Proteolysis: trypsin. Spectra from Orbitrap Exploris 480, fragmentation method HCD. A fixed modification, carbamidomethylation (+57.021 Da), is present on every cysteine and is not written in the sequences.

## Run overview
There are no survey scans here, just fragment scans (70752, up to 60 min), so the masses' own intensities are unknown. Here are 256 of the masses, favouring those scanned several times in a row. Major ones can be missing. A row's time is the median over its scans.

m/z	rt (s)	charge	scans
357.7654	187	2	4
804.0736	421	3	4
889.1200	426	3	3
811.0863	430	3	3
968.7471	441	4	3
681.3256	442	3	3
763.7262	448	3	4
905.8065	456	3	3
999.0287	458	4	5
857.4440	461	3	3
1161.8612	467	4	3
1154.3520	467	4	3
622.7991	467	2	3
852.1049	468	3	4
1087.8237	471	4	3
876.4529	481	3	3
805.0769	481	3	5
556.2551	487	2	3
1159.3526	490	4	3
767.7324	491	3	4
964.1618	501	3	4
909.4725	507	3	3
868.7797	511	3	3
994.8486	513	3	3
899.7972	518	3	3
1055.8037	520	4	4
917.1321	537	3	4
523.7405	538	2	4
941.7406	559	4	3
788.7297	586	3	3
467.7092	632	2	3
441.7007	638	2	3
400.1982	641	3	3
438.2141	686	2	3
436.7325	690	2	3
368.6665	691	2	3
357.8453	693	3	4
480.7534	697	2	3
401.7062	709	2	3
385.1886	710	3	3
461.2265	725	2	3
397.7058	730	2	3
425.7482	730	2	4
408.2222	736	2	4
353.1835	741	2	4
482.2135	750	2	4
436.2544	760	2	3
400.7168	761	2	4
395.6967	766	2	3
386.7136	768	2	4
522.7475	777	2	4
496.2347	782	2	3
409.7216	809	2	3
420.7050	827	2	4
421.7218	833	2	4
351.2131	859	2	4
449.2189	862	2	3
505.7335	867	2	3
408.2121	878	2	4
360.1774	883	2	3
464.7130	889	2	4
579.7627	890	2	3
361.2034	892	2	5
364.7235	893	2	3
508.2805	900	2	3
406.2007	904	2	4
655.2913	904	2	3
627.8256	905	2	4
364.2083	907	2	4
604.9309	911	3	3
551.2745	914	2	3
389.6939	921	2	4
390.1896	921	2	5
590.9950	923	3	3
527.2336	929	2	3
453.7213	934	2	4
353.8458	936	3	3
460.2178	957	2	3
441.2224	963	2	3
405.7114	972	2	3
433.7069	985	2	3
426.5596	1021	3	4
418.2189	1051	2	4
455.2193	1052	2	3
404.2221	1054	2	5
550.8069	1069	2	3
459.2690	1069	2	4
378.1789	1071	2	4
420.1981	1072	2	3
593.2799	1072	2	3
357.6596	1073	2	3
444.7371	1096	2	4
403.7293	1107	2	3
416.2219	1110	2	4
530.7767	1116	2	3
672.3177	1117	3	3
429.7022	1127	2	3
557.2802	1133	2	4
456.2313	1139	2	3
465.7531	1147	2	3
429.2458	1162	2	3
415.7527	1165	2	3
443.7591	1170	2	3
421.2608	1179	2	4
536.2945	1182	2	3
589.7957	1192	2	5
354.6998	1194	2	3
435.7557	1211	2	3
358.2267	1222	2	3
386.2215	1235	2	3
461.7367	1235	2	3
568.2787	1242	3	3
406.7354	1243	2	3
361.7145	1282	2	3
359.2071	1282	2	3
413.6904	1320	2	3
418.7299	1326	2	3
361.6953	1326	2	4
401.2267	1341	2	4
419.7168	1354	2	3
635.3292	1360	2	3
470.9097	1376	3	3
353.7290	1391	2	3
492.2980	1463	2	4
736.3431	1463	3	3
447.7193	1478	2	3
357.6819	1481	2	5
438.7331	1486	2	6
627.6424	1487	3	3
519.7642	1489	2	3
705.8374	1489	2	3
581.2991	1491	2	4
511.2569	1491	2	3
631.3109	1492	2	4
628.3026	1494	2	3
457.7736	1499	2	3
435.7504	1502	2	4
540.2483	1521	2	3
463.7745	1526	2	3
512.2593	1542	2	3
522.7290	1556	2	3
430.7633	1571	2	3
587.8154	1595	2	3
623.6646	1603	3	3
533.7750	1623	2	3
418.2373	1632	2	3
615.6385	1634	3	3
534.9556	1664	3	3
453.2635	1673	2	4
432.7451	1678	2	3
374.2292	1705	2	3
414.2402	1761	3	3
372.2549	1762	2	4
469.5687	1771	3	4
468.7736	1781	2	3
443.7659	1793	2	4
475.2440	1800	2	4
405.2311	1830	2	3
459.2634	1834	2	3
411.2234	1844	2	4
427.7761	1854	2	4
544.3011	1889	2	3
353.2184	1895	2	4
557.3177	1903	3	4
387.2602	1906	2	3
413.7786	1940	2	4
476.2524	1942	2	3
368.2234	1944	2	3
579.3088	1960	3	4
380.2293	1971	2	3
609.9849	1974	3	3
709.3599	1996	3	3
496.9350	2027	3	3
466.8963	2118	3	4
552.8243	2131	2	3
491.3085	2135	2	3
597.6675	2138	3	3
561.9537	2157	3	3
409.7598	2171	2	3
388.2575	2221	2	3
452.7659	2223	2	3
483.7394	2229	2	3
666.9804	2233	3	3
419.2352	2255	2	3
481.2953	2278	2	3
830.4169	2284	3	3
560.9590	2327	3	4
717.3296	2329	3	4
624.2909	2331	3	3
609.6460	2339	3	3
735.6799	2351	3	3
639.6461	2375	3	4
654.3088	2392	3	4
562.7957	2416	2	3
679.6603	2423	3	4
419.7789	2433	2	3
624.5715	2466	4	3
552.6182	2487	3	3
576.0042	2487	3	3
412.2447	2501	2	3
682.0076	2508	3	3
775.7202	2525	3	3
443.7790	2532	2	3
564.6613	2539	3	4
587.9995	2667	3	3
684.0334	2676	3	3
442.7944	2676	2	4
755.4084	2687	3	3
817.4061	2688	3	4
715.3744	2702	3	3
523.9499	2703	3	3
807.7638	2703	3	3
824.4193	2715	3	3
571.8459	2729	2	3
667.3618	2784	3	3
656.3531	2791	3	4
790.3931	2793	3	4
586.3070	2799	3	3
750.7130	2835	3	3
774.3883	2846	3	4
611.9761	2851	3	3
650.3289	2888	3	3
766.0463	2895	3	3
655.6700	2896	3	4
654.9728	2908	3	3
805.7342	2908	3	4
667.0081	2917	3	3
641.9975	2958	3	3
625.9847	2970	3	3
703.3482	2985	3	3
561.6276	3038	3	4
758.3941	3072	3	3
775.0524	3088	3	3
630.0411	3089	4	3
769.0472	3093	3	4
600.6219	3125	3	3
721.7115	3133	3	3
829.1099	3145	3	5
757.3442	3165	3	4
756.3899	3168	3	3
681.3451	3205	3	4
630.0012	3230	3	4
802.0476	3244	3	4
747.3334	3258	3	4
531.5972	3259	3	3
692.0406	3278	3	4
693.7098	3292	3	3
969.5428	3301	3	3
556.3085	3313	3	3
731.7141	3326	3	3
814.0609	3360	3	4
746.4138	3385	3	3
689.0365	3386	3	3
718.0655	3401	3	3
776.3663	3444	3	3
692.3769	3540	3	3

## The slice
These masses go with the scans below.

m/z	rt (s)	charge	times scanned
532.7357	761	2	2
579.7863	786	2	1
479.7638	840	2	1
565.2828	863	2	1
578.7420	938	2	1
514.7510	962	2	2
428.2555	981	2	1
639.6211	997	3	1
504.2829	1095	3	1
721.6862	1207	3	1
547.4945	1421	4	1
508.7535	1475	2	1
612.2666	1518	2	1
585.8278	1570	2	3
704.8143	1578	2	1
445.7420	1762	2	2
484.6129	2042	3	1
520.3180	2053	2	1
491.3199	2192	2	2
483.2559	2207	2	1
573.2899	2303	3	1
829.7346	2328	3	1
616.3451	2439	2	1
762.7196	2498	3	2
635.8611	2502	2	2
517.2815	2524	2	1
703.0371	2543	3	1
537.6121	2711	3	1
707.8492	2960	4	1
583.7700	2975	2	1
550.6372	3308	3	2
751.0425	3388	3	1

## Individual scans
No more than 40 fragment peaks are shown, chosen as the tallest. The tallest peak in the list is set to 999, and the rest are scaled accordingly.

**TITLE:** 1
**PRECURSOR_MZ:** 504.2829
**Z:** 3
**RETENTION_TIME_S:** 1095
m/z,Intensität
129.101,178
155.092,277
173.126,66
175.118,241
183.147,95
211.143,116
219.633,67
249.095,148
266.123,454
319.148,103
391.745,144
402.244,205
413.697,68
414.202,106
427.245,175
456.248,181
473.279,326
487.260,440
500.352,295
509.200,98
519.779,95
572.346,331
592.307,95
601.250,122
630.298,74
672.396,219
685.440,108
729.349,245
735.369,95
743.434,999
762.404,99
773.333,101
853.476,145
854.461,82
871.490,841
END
Fragment assignments: 175.12: y1 +R, 402.24: y4 +GVA, 473.28: y5 +A, 572.35: y6 +V, 391.75: y8²⁺ +PL, 601.25: b5, 729.35: b6 +K, 519.78: b9²⁺ +PLV, 456.25: y5-NH3
Candidates, best first:
#1 VRDDDKPLVAGVAR (prob. 0.99)

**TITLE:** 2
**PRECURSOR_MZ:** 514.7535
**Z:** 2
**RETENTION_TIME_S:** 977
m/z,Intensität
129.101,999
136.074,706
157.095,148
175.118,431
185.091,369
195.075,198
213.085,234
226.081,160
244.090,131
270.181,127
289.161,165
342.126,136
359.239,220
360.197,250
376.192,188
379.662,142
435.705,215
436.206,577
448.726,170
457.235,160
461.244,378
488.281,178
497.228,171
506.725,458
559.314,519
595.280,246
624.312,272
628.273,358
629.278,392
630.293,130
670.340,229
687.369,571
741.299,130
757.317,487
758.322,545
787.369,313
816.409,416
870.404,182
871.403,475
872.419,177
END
Fragment assignments: 175.12: y1 +R, 359.24: y3 +AI, 488.28: y4 +E, 559.31: y5 +A, 687.37: y6 +Q, 816.41: y7 +E, 457.24: y8²⁺ +P, 213.09: b2 +DP, 342.13: b3 +E, 741.30: b7, 670.34: y6-NH3, 448.73: y8-NH3²⁺, 195.08: b2-H2O, 185.09: a2
Candidates, best first:
#1 DPEQAEAIR (prob. 0.99)

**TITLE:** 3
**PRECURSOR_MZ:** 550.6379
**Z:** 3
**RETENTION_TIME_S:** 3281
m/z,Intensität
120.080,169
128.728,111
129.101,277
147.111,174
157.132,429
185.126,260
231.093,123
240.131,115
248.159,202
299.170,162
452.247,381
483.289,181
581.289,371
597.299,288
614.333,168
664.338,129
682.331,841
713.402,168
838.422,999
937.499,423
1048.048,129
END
Fragment assignments: 147.11: y1 +K, 248.16: y2 +T, 452.25: y4 +GF, 581.29: y5 +E, 682.33: y6 +T, 838.42: y8 +GV, 937.50: y9 +V, 185.13: b2 +AL, 483.29: b5 +LNA, 614.33: b6 +M, 713.40: b7 +V, 129.10: y1-H2O, 664.34: y6-H2O, 597.30: b6-NH3, 157.13: a2, 299.17: int. LNA, 120.08: immonium F
Candidates, best first:
#1 ALLNAMVVGVTEGFTK (prob. 0.99)

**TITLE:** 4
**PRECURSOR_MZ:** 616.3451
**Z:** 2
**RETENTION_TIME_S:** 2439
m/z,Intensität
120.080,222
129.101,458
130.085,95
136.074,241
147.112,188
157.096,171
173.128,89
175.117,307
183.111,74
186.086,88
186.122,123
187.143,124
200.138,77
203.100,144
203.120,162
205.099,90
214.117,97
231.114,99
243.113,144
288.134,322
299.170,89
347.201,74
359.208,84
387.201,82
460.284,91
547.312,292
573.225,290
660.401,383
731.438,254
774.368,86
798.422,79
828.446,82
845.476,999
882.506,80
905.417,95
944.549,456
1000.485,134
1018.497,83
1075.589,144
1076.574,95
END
Fragment assignments: 175.12: y1 +R, 347.20: y3 +AT, 460.28: y4 +L, 547.31: y5 +S, 660.40: y6 +L, 731.44: y7 +A, 845.48: y8 +N, 944.55: y9 +V, 1075.59: y10 +M, 157.10: b2 +GV, 288.13: b3 +M, 387.20: b4 +V, 828.45: y8-NH3, 129.10: a2, 359.21: a4, 186.09: int. NA, 186.12: int. VN-CO, 203.12: int. VM-CO, 214.12: int. VN, 231.11: int. VM, 299.17: int. NAL
Candidates, best first:
#1 GVMVNALSLATR (prob. 0.99)

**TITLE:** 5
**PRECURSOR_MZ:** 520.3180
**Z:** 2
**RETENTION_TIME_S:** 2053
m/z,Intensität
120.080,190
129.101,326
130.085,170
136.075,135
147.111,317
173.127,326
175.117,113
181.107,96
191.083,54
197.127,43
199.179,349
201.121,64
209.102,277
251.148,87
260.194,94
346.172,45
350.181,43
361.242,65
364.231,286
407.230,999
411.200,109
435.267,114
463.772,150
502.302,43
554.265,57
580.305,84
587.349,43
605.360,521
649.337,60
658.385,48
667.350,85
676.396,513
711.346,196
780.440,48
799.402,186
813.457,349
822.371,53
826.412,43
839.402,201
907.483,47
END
Fragment assignments: 147.11: y1 +K, 260.19: y2 +L, 361.24: y3 +T, 605.36: y5 +PF, 676.40: y6 +A, 813.46: y7 +H, 407.23: y7²⁺, 463.77: y8²⁺ +L, 364.23: b3 +LLH, 435.27: b4 +A, 780.44: b7 +PFT, 129.10: y1-H2O, 130.09: y1-NH3, 587.35: y5-H2O, 658.39: y6-H2O, 199.18: a2, 181.11: int. HA-CO, 209.10: int. HA, 251.15: int. LH, 346.17: int. PFT, 120.08: immonium F
Candidates, best first:
#1 LLHAPFTLK (prob. 0.99)

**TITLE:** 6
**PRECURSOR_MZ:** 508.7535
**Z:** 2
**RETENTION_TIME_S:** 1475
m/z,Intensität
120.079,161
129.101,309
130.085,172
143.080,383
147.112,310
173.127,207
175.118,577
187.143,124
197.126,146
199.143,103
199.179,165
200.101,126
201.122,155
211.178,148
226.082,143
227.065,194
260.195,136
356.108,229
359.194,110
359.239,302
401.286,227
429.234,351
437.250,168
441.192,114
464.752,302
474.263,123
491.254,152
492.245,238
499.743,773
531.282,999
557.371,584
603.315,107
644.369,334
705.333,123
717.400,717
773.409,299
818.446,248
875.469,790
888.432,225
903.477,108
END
Fragment assignments: 175.12: y1 +R, 359.24: y3 +LA, 474.26: y4 +D, 531.28: y5 +G, 644.37: y6 +I, 773.41: y7 +E, 888.43: y8 +D, 226.08: b2-H2O, 227.07: b2-NH3, 356.11: b3-NH3, 499.74: precursor-H2O²⁺
Candidates, best first:
#1 QDEIGDLAR (prob. 0.99)

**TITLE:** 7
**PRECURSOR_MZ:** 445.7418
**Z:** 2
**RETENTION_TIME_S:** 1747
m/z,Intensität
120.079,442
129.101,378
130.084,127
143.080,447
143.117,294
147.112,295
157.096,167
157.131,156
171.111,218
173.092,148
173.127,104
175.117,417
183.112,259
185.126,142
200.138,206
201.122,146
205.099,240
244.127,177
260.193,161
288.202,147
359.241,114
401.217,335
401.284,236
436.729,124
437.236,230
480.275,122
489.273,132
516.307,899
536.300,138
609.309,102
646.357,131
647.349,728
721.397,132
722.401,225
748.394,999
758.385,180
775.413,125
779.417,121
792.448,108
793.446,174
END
Fragment assignments: 175.12: y1 +R, 288.20: y2 +I, 401.28: y3 +L, 516.31: y4 +D, 647.35: y5 +M, 748.39: y6 +T, 143.08: b2 +AA, 244.13: b3 +T, 401.22: y7-H2O²⁺, 436.73: precursor-H2O²⁺, 173.09: int. AT
Candidates, best first:
#1 AATMDLIR (prob. 0.99)

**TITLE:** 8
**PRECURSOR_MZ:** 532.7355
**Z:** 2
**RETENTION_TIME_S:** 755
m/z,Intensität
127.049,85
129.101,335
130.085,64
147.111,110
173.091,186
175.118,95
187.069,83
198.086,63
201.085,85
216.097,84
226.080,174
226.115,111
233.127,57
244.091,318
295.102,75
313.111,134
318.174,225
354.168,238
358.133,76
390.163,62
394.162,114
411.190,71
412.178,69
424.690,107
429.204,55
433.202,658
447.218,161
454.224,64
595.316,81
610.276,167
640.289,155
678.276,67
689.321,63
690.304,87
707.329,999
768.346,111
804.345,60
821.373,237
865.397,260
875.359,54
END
Fragment assignments: 147.11: y1 +K, 318.17: y3 +GN, 447.22: y4 +E, 610.28: y5 +Y, 707.33: y6 +P, 354.17: y6²⁺, 821.37: y7 +N, 411.19: y7²⁺, 244.09: b3 +GGE, 358.13: b4 +N, 129.10: y1-H2O, 130.09: y1-NH3, 429.20: y4-H2O, 689.32: y6-H2O, 690.30: y6-NH3, 804.35: y7-NH3, 226.08: b3-H2O, 216.10: a3, 187.07: int. GE, 390.16: int. PYE
Candidates, best first:
#1 GGENPYEGNK (prob. 0.99)

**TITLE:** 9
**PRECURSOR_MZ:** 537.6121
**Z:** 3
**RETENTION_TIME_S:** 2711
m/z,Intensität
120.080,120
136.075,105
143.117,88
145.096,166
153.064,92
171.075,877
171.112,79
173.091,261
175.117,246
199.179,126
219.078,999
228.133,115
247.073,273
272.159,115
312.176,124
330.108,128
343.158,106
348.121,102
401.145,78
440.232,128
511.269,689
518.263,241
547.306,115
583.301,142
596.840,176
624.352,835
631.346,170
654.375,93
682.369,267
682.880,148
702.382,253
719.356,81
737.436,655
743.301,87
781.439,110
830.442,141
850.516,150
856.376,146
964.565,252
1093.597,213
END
Fragment assignments: 175.12: y1 +R, 312.18: y2 +H, 440.23: y3 +Q, 511.27: y4 +A, 624.35: y5 +I, 737.44: y6 +L, 850.52: y7 +L, 964.57: y8 +N, 1093.60: y9 +E, 547.31: y9²⁺, 596.84: y10²⁺ +V, 682.88: y12²⁺ +TA, 247.07: b2 +DM, 348.12: b3 +T, 330.11: b3-H2O, 401.15: b4-H2O, 743.30: b7-H2O, 856.38: b8-H2O, 219.08: a2, 143.12: int. AV-CO, 145.10: int. TA-CO, 171.11: int. AV, 173.09: int. TA, 228.13: int. NL, 272.16: int. TAV, 343.16: int. VEN
Candidates, best first:
#1 DMTAVENLLIAQHR (prob. 0.90)

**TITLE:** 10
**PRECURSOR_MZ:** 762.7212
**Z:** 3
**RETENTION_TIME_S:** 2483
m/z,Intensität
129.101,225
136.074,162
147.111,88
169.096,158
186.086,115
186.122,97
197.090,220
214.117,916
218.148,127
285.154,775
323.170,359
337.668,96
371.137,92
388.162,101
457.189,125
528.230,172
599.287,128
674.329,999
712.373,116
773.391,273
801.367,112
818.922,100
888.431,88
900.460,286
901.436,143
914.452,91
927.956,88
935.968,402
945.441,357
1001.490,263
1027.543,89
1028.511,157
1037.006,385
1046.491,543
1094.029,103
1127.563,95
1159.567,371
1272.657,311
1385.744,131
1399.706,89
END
Fragment assignments: no assignments
Candidates, best first: no confident match

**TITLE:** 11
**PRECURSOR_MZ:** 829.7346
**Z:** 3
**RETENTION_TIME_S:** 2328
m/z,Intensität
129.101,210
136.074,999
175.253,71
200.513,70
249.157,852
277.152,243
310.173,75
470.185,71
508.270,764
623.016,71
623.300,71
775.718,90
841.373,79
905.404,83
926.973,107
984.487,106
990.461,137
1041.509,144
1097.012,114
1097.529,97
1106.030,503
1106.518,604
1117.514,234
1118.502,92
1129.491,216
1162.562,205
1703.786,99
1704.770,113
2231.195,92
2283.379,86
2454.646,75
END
Fragment assignments: 310.17: y2 +YK, 508.27: y4 +PT, 623.30: y5 +D, 1129.49: y9, 1041.51: y17²⁺, 1106.03: y18²⁺ +E, 1162.56: y19²⁺ +L, 277.15: b2 +YL, 1117.51: b9, 990.46: b16²⁺, 129.10: y1-H2O, 1097.01: y18-H2O²⁺, 1097.53: y18-NH3²⁺, 984.49: b8-H2O, 249.16: a2, 136.07: immonium Y
Candidates, best first:
#1 YLEDDIRPDIKDDIYDPTYK (prob. 0.90)

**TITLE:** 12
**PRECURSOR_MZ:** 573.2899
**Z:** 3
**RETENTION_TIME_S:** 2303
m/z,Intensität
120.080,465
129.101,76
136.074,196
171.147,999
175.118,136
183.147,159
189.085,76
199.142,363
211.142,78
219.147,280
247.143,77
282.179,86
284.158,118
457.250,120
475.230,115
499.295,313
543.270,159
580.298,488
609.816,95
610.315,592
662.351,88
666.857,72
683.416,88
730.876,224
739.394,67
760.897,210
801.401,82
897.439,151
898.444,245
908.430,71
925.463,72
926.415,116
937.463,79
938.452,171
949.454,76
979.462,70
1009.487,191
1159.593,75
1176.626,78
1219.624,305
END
Fragment assignments: 175.12: y1 +R, 499.30: y4 +PNL, 662.35: y5 +Y, 908.43: y7 +DM, 979.46: y8 +A, 730.88: y13²⁺, 543.27: b5, 739.39: b7 +PV, 925.46: b9 +AD, 136.07: immonium Y
Candidates, best first:
#1 KEDGLPVADMYPNLR (prob. 0.99)

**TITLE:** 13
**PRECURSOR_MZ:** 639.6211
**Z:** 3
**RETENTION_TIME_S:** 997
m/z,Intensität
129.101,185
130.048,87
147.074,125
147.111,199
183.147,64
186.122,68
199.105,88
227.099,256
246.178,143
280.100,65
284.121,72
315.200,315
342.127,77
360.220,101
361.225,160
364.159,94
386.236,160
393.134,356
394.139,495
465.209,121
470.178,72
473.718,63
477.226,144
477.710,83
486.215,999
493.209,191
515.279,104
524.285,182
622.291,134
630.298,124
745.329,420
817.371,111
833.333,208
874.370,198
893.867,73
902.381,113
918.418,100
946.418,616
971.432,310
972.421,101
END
Fragment assignments: 147.11: y1 +K, 315.20: y3 +PA, 386.24: y4 +A, 515.28: y5 +E, 630.30: y6 +D, 745.33: y7 +D, 874.37: y8 +E, 971.43: y9 +P, 486.22: y9²⁺, 902.38: y17²⁺, 817.37: b8, 946.42: b9 +E, 129.10: y1-H2O, 364.16: y7-H2O²⁺, 893.87: y17-NH3²⁺, 183.15: a2, 918.42: a9, 199.11: int. PE-CO, 227.10: int. PE, 284.12: int. PEG, 342.13: int. PED
Candidates, best first:
#1 LPEHPEGGEPEDDEAPAK (prob. 0.99)

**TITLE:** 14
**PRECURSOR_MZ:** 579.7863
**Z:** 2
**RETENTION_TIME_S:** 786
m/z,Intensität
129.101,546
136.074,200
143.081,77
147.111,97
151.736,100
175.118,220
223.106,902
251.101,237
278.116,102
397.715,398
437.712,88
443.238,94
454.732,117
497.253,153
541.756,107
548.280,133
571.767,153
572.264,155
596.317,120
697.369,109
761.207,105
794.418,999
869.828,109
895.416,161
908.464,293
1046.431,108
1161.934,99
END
Fragment assignments: 175.12: y1 +R, 497.25: y4 +QGH, 596.32: y5 +V, 697.37: y6 +T, 794.42: y7 +P, 397.72: y7²⁺, 908.46: y8 +N, 454.73: y8²⁺, 251.10: b2 +SY, 223.11: a2, 136.07: immonium Y
Candidates, best first:
#1 SYNPTVQGHR (prob. 0.99)

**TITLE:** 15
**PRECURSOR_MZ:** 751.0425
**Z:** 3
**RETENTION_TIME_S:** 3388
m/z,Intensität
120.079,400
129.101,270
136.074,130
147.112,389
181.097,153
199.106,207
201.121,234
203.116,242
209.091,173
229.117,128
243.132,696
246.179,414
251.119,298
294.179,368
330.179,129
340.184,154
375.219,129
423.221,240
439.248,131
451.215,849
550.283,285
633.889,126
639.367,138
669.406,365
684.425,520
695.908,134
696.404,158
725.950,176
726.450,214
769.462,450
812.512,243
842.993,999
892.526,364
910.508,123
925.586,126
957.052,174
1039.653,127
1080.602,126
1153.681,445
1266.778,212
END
Fragment assignments: 696.40: y6, 910.51: y8 +VD, 1080.60: y10 +GL, 251.12: a2, 120.08: immonium F, 136.07: immonium Y
Candidates, best first:
#1 FMTAEEAVEYGLVDGILTHR (prob. 0.60)
#2 another sequence or form (prob. 0.40)

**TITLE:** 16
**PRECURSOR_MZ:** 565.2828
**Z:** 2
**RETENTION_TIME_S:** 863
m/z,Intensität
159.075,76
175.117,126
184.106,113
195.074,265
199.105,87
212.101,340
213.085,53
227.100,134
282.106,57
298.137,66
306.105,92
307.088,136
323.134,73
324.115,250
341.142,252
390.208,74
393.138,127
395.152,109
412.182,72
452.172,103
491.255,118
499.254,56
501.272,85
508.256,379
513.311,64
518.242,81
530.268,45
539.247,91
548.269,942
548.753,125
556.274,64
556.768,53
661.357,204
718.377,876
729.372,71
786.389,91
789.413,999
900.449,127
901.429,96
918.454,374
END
Fragment assignments: 175.12: y1 +R, 390.21: y3 +TN, 491.26: y4 +T, 548.27: y5 +G, 661.36: y6 +L, 718.38: y7 +G, 789.41: y8 +A, 918.45: y9 +E, 508.26: y10²⁺ +P, 212.10: b2 +NP, 341.14: b3 +E, 412.18: b4 +A, 530.27: y5-H2O, 900.45: y9-H2O, 901.43: y9-NH3, 499.25: y10-H2O²⁺, 195.07: b2-NH3, 323.13: b3-H2O, 324.12: b3-NH3, 395.15: b4-NH3, 452.17: b5-NH3, 184.11: a2, 556.27: precursor-H2O²⁺, 556.77: precursor-NH3²⁺, 159.08: int. GT, 199.11: int. PE-CO, 227.10: int. PE, 298.14: int. PEA
Candidates, best first:
#1 NPEAGLGTTNR (prob. 0.99)

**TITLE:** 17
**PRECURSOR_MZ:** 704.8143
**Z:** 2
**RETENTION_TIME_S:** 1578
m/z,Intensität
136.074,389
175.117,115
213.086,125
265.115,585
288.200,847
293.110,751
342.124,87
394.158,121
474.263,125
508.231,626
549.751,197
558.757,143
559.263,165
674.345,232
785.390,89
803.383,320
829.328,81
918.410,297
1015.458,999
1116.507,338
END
Fragment assignments: 175.12: y1 +R, 288.20: y2 +I, 474.26: y4 +AD, 674.35: y6 +AE, 803.38: y7 +E, 918.41: y8 +D, 1015.46: y9 +P, 508.23: y9²⁺, 1116.51: y10 +T, 558.76: y10²⁺, 293.11: b2 +YE, 394.16: b3 +T, 549.75: y10-H2O²⁺, 265.12: a2, 213.09: int. PD, 342.12: int. PDE, 136.07: immonium Y, 559.26: y10²⁺ isotope
Candidates, best first:
#1 YETPDEAEADIR (prob. 0.99)

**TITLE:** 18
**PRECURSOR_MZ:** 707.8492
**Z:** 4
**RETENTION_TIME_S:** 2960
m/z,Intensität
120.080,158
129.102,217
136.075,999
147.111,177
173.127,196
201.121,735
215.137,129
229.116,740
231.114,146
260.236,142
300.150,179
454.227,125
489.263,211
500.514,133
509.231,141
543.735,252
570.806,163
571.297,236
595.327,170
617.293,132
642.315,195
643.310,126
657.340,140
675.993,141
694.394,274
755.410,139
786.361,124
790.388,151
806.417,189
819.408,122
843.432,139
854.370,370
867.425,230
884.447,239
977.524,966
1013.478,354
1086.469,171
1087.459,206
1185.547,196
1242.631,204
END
Fragment assignments: 595.33: y5, 694.39: y6 +V, 977.52: y8 +PW, 489.26: y8²⁺, 570.81: y9²⁺ +Y, 806.42: y14²⁺, 854.37: b8, 509.23: b9²⁺ +Y, 1086.47: b10-H2O, 1087.46: b10-NH3, 543.74: b10-H2O²⁺, 173.13: int. SI-CO, 201.12: int. SI, 229.12: int. DI, 136.08: immonium Y
Candidates, best first:
#1 HPYLGGDNYSIADIATYPWVVSHPR (prob. 0.90)

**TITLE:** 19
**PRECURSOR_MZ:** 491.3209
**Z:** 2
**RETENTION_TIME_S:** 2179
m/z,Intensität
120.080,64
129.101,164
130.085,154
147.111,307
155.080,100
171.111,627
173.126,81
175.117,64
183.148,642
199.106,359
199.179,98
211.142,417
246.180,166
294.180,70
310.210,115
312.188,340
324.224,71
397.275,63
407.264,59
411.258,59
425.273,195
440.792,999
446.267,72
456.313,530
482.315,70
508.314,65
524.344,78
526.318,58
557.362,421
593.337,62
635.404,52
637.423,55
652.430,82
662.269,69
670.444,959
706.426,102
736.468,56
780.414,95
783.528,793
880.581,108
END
Fragment assignments: 147.11: y1 +K, 246.18: y2 +V, 456.31: y4 +PL, 557.36: y5 +T, 670.44: y6 +L, 783.53: y7 +I, 880.58: y8 +P, 440.79: y8²⁺, 199.11: b2 +TP, 312.19: b3 +I, 425.27: b4 +L, 526.32: b5 +T, 129.10: y1-H2O, 130.09: y1-NH3, 652.43: y6-H2O, 294.18: b3-H2O, 407.26: b4-H2O, 508.31: b5-H2O, 171.11: a2, 397.28: a4, 482.32: precursor-H2O²⁺, 183.15: int. PI-CO, 211.14: int. PI, 310.21: int. PLV, 324.22: int. PIL, 411.26: int. TPLV, 635.40: int. PILTPL
Candidates, best first:
#1 TPILTPLVK (prob. 0.99)

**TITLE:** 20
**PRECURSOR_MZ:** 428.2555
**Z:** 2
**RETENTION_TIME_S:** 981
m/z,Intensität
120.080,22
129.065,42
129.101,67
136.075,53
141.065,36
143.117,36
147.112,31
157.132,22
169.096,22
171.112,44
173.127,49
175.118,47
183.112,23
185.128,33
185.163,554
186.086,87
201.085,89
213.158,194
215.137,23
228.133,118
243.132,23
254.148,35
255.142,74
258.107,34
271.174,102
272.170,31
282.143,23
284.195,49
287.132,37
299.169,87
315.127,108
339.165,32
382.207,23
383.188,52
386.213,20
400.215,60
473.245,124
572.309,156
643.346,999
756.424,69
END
Fragment assignments: 175.12: y1 +R, 272.17: y2 +P, 386.21: y3 +N, 473.25: y4 +S, 572.31: y5 +V, 643.35: y6 +A, 756.42: y7 +I, 213.16: b2 +VI, 284.20: b3 +A, 255.14: y2-NH3, 185.16: a2, 143.12: int. AV-CO, 157.13: int. IA-CO, 171.11: int. AV, 185.13: int. IA
Candidates, best first:
#1 VIAVSNPR (prob. 0.99)

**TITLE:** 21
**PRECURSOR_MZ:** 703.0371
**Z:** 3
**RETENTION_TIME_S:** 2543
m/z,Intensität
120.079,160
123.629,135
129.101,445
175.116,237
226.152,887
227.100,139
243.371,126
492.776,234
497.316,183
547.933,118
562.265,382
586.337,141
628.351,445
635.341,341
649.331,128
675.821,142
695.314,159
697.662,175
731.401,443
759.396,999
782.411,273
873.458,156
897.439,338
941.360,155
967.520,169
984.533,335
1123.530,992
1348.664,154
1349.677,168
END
Fragment assignments: 175.12: y1 +R, 635.34: y5, 782.41: y6 +F, 897.44: y7 +D, 1123.53: y9 +PE, 562.27: y9²⁺, 1348.66: y11 +PK, 497.32: b5, 628.35: b6 +M, 759.40: b7 +M, 984.53: b9 +PK, 492.78: b9²⁺, 967.52: b9-NH3, 731.40: a7, 226.15: int. PK, 227.10: int. PE, 120.08: immonium F, 1349.68: y11 isotope
Candidates, best first:
#1 RGVLAMMPKPEDFPYTVR (prob. 0.90)

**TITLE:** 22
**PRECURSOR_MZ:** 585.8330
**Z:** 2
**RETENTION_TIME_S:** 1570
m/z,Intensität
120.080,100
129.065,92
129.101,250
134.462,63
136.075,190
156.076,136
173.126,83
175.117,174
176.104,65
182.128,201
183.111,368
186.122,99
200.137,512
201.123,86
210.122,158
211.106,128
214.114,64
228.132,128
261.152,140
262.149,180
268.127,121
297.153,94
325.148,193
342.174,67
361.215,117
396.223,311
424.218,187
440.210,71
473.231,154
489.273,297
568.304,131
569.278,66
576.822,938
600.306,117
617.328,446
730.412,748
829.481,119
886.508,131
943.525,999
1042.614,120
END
Fragment assignments: 175.12: y1 +R, 262.15: y2 +S, 361.22: y3 +V, 489.27: y4 +Q, 617.33: y5 +Q, 730.41: y6 +L, 829.48: y7 +V, 886.51: y8 +G, 943.53: y9 +G, 228.13: b2 +QV, 342.17: b4 +GG, 600.31: y5-NH3, 210.12: b2-H2O, 211.11: b2-NH3, 268.13: b3-NH3, 325.15: b4-NH3, 424.22: b5-NH3, 200.14: a2, 576.82: precursor-H2O²⁺, 214.11: int. VGG
Candidates, best first:
#1 QVGGVLQQVSR (prob. 0.99)

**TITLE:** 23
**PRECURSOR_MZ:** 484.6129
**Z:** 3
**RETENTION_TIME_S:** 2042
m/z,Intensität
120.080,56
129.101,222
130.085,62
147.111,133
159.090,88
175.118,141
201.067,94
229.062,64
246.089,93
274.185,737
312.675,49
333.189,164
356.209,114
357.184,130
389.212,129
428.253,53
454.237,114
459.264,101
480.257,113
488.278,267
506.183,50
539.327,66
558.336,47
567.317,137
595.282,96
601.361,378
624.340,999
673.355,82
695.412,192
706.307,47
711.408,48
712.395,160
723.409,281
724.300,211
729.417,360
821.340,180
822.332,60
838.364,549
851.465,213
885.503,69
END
Fragment assignments: no assignments
Candidates, best first: unassigned

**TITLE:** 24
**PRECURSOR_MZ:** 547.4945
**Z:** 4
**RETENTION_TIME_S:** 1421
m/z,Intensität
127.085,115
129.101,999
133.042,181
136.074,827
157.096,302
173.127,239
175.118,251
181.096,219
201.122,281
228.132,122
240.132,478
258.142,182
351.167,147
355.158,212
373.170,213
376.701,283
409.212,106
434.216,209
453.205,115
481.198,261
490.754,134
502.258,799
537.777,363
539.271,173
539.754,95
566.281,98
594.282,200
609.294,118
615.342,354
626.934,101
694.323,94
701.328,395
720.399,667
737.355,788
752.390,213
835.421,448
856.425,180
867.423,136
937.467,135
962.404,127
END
Fragment assignments: 175.12: y1 +R, 701.33: y5, 351.17: y5²⁺, 962.40: y7 +TC, 133.04: immonium C(cam), 136.07: immonium Y
Candidates, best first:
#1 YQQEDHPDIVTCPEHYR (prob. 0.60)
#2 another sequence or form (prob. 0.40)

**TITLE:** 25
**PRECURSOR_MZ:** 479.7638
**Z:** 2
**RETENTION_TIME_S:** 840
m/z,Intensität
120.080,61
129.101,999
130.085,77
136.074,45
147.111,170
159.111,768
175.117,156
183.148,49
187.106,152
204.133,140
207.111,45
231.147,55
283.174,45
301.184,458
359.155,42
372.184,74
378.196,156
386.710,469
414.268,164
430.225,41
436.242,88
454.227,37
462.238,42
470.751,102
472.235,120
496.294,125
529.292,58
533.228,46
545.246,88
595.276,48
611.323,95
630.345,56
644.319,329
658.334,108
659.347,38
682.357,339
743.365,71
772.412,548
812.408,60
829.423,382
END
Fragment assignments: 147.11: y1 +K, 204.13: y2 +G, 301.18: y3 +P, 414.27: y4 +L, 529.29: y5 +D, 644.32: y6 +D, 772.41: y7 +K, 386.71: y7²⁺, 436.24: y8²⁺ +V, 187.11: b2 +SV, 430.23: b4 +KD, 545.25: b5 +D, 658.33: b6 +L, 378.20: b7²⁺ +P, 812.41: b8 +G, 129.10: y1-H2O, 130.09: y1-NH3, 283.17: y3-H2O, 159.11: a2, 470.75: precursor-H2O²⁺, 359.16: int. KDD, 472.24: int. KDDL
Candidates, best first:
#1 SVKDDLPGK (prob. 0.99)

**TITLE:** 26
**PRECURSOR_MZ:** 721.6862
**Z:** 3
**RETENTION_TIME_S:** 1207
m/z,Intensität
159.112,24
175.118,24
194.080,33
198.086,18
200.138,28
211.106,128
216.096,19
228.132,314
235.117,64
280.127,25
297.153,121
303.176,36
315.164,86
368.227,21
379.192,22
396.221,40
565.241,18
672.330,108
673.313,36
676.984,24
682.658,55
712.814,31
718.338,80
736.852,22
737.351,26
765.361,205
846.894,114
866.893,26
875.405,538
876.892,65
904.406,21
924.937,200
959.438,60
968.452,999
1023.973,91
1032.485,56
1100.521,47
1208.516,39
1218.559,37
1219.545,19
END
Fragment assignments: 175.12: y1 +R, 303.18: y3 +AG, 718.34: y7, 904.41: y9 +AD, 1100.52: y11 +PV, 672.33: y13²⁺ +SR, 736.85: y14²⁺ +E, 765.36: y15²⁺ +G, 846.89: y16²⁺ +Y, 875.41: y17²⁺ +G, 924.94: y18²⁺ +V, 968.45: y19²⁺ +S, 1032.49: y20²⁺ +Q, 228.13: b2 +VQ, 315.16: b3 +S, 866.89: y17-NH3²⁺, 1023.97: y20-NH3²⁺, 211.11: b2-NH3, 297.15: b3-H2O, 396.22: b4-H2O, 200.14: a2, 198.09: int. QS-H2O, 216.10: int. QS, 737.35: y14²⁺ isotope
Candidates, best first:
#1 VQSVGYGESRPVADNATEAGR (prob. 0.99)

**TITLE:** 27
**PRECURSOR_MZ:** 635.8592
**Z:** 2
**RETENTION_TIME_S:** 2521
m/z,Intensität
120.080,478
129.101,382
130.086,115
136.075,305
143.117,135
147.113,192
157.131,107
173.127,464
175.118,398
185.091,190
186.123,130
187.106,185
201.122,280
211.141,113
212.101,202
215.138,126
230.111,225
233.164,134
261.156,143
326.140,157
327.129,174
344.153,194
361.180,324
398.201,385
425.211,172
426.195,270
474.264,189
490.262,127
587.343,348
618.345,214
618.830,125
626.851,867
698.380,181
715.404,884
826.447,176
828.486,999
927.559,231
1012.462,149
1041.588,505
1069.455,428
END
Fragment assignments: 175.12: y1 +R, 361.18: y3 +GE, 474.26: y4 +L, 587.34: y5 +L, 715.40: y6 +Q, 828.49: y7 +I, 927.56: y8 +V, 1041.59: y9 +N, 230.11: b2 +QT, 344.15: b3 +N, 698.38: y6-NH3, 212.10: b2-H2O, 326.14: b3-H2O, 327.13: b3-NH3, 425.21: b4-H2O, 426.20: b4-NH3, 626.85: precursor-H2O²⁺
Candidates, best first:
#1 QTNVIQLLGER (prob. 0.99)

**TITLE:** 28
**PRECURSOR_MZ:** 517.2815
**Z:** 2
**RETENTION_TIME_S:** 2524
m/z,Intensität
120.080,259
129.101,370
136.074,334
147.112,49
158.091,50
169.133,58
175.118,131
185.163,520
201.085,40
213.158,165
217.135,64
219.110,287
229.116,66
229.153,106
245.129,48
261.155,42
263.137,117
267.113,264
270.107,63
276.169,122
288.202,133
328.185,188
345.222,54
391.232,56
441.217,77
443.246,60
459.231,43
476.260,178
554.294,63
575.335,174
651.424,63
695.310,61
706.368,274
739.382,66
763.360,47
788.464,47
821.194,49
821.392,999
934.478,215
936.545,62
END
Fragment assignments: 175.12: y1 +R, 288.20: y2 +L, 345.22: y3 +G, 476.26: y4 +M, 575.34: y5 +V, 706.37: y6 +M, 821.39: y7 +D, 934.48: y8 +L, 213.16: b2 +VL, 328.19: b3 +D, 158.09: y1-NH3, 441.22: b4-H2O, 185.16: a2, 229.12: int. LD
Candidates, best first:
#1 VLDMVMGLR (prob. 0.99)

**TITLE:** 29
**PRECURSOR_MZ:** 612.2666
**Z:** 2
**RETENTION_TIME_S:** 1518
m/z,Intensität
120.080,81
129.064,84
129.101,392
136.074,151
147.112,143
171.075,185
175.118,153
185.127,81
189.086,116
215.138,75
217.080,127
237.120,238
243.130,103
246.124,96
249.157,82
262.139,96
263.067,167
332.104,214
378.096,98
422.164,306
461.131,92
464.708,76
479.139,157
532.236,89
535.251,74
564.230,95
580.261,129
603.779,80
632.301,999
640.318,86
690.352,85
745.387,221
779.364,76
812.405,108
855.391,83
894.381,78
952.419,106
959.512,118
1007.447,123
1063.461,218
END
Fragment assignments: 147.11: y1 +K, 262.14: y2 +D, 422.16: y3 +C, 535.25: y4 +I, 632.30: y5 +P, 745.39: y6 +L, 1007.45: y8 +DM[Oxidation], 217.08: b2 +TD, 332.10: b3 +D, 479.14: b4 +M[Oxidation], 129.10: y1-H2O, 461.13: b4-H2O, 189.09: a2, 580.26: precursor-CH4SO²⁺, 263.07: int. DM[Oxidation], 378.10: int. DDM[Oxidation]
Candidates, best first:
#1 TDDM[Oxidation]LPICDK (prob. 0.99)

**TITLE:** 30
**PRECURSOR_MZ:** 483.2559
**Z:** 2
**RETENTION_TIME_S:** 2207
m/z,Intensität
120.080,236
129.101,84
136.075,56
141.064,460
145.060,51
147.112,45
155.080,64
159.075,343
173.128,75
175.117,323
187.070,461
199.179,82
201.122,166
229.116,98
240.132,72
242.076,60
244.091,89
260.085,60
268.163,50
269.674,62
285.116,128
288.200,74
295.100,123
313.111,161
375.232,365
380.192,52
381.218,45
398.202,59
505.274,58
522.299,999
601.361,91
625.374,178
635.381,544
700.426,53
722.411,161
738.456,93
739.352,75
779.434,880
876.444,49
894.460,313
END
Fragment assignments: 175.12: y1 +R, 288.20: y2 +I, 375.23: y3 +S, 522.30: y4 +F, 635.38: y5 +L, 722.41: y6 +S, 779.43: y7 +G, 894.46: y8 +D, 187.07: b2 +AD, 244.09: b3 +G, 505.27: y4-NH3, 381.22: y7-H2O²⁺, 876.44: y8-H2O, 313.11: b4-H2O, 159.08: a2, 145.06: int. GS, 173.13: int. SL-CO, 201.12: int. SL, 242.08: int. DGS-H2O, 260.09: int. DGS, 120.08: immonium F
Candidates, best first:
#1 ADGSLFSIR (prob. 0.99)

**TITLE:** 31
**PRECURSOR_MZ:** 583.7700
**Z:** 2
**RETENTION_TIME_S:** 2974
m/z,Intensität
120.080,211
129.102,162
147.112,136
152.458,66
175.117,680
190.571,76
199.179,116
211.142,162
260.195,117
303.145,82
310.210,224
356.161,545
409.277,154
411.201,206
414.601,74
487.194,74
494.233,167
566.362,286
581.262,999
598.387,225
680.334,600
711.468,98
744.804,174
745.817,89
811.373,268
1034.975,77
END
Fragment assignments: 175.12: y1 +R, 494.23: y4 +GFD, 581.26: y5 +S, 680.33: y6 +V, 811.37: y7 +M, 356.16: b3 +[Gln->pyro-Glu]-QML, 487.19: b4 +M, 120.08: immonium F
Candidates, best first:
#1 [Gln->pyro-Glu]-QMLMVSGFDR (prob. 0.99)

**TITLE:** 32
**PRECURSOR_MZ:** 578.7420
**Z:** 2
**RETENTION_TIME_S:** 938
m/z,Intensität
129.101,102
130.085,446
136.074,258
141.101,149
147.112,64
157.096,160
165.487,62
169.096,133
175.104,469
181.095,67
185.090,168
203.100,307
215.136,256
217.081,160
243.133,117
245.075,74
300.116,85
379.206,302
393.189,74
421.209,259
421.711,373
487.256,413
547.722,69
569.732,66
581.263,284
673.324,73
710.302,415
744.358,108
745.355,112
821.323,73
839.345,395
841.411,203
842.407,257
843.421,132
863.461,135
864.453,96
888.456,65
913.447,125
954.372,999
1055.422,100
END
Fragment assignments: 379.21: y3 +GFR, 581.26: y5 +SD, 710.30: y6 +E, 839.35: y7 +E, 954.37: y8 +D, 1055.42: y9 +T, 203.10: b2 +TT, 821.32: y7-H2O, 185.09: b2-H2O, 300.12: b3-H2O, 175.10: a2, 569.73: precursor-H2O²⁺
Candidates, best first:
#1 TTDEESDGFR (prob. 0.99)

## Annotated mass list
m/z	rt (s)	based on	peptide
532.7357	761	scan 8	GGENPYEGNK
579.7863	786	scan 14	SYNPTVQGHR
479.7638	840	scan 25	SVKDDLPGK
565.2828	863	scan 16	NPEAGLGTTNR
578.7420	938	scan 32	TTDEESDGFR
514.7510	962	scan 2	DPEQAEAIR
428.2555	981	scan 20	VIAVSNPR
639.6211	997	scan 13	LPEHPEGGEPEDDEAPAK
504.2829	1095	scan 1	VRDDDKPLVAGVAR
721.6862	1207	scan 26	VQSVGYGESRPVADNATEAGR
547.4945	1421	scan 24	YQQEDHPDIVTCPEHYR (uncertain)
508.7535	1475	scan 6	QDEIGDLAR
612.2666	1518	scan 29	TDDM[Oxidation]LPICDK
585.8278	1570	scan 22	QVGGVLQQVSR
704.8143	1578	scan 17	YETPDEAEADIR
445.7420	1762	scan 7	AATMDLIR
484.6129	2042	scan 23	unknown
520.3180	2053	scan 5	LLHAPFTLK
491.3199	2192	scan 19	TPILTPLVK
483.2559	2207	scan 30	ADGSLFSIR
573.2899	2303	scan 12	KEDGLPVADMYPNLR
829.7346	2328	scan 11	YLEDDIRPDIKDDIYDPTYK
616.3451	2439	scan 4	GVMVNALSLATR
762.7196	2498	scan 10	unknown
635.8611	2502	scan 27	QTNVIQLLGER
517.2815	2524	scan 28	VLDMVMGLR
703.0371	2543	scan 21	RGVLAMMPKPEDFPYTVR
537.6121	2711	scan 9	DMTAVENLLIAQHR
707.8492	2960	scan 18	HPYLGGDNYSIADIATYPWVVSHPR
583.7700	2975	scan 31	[Gln->pyro-Glu]-QMLMVSGFDR
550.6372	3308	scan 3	ALLNAMVVGVTEGFTK
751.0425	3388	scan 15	FMTAEEAVEYGLVDGILTHR (uncertain)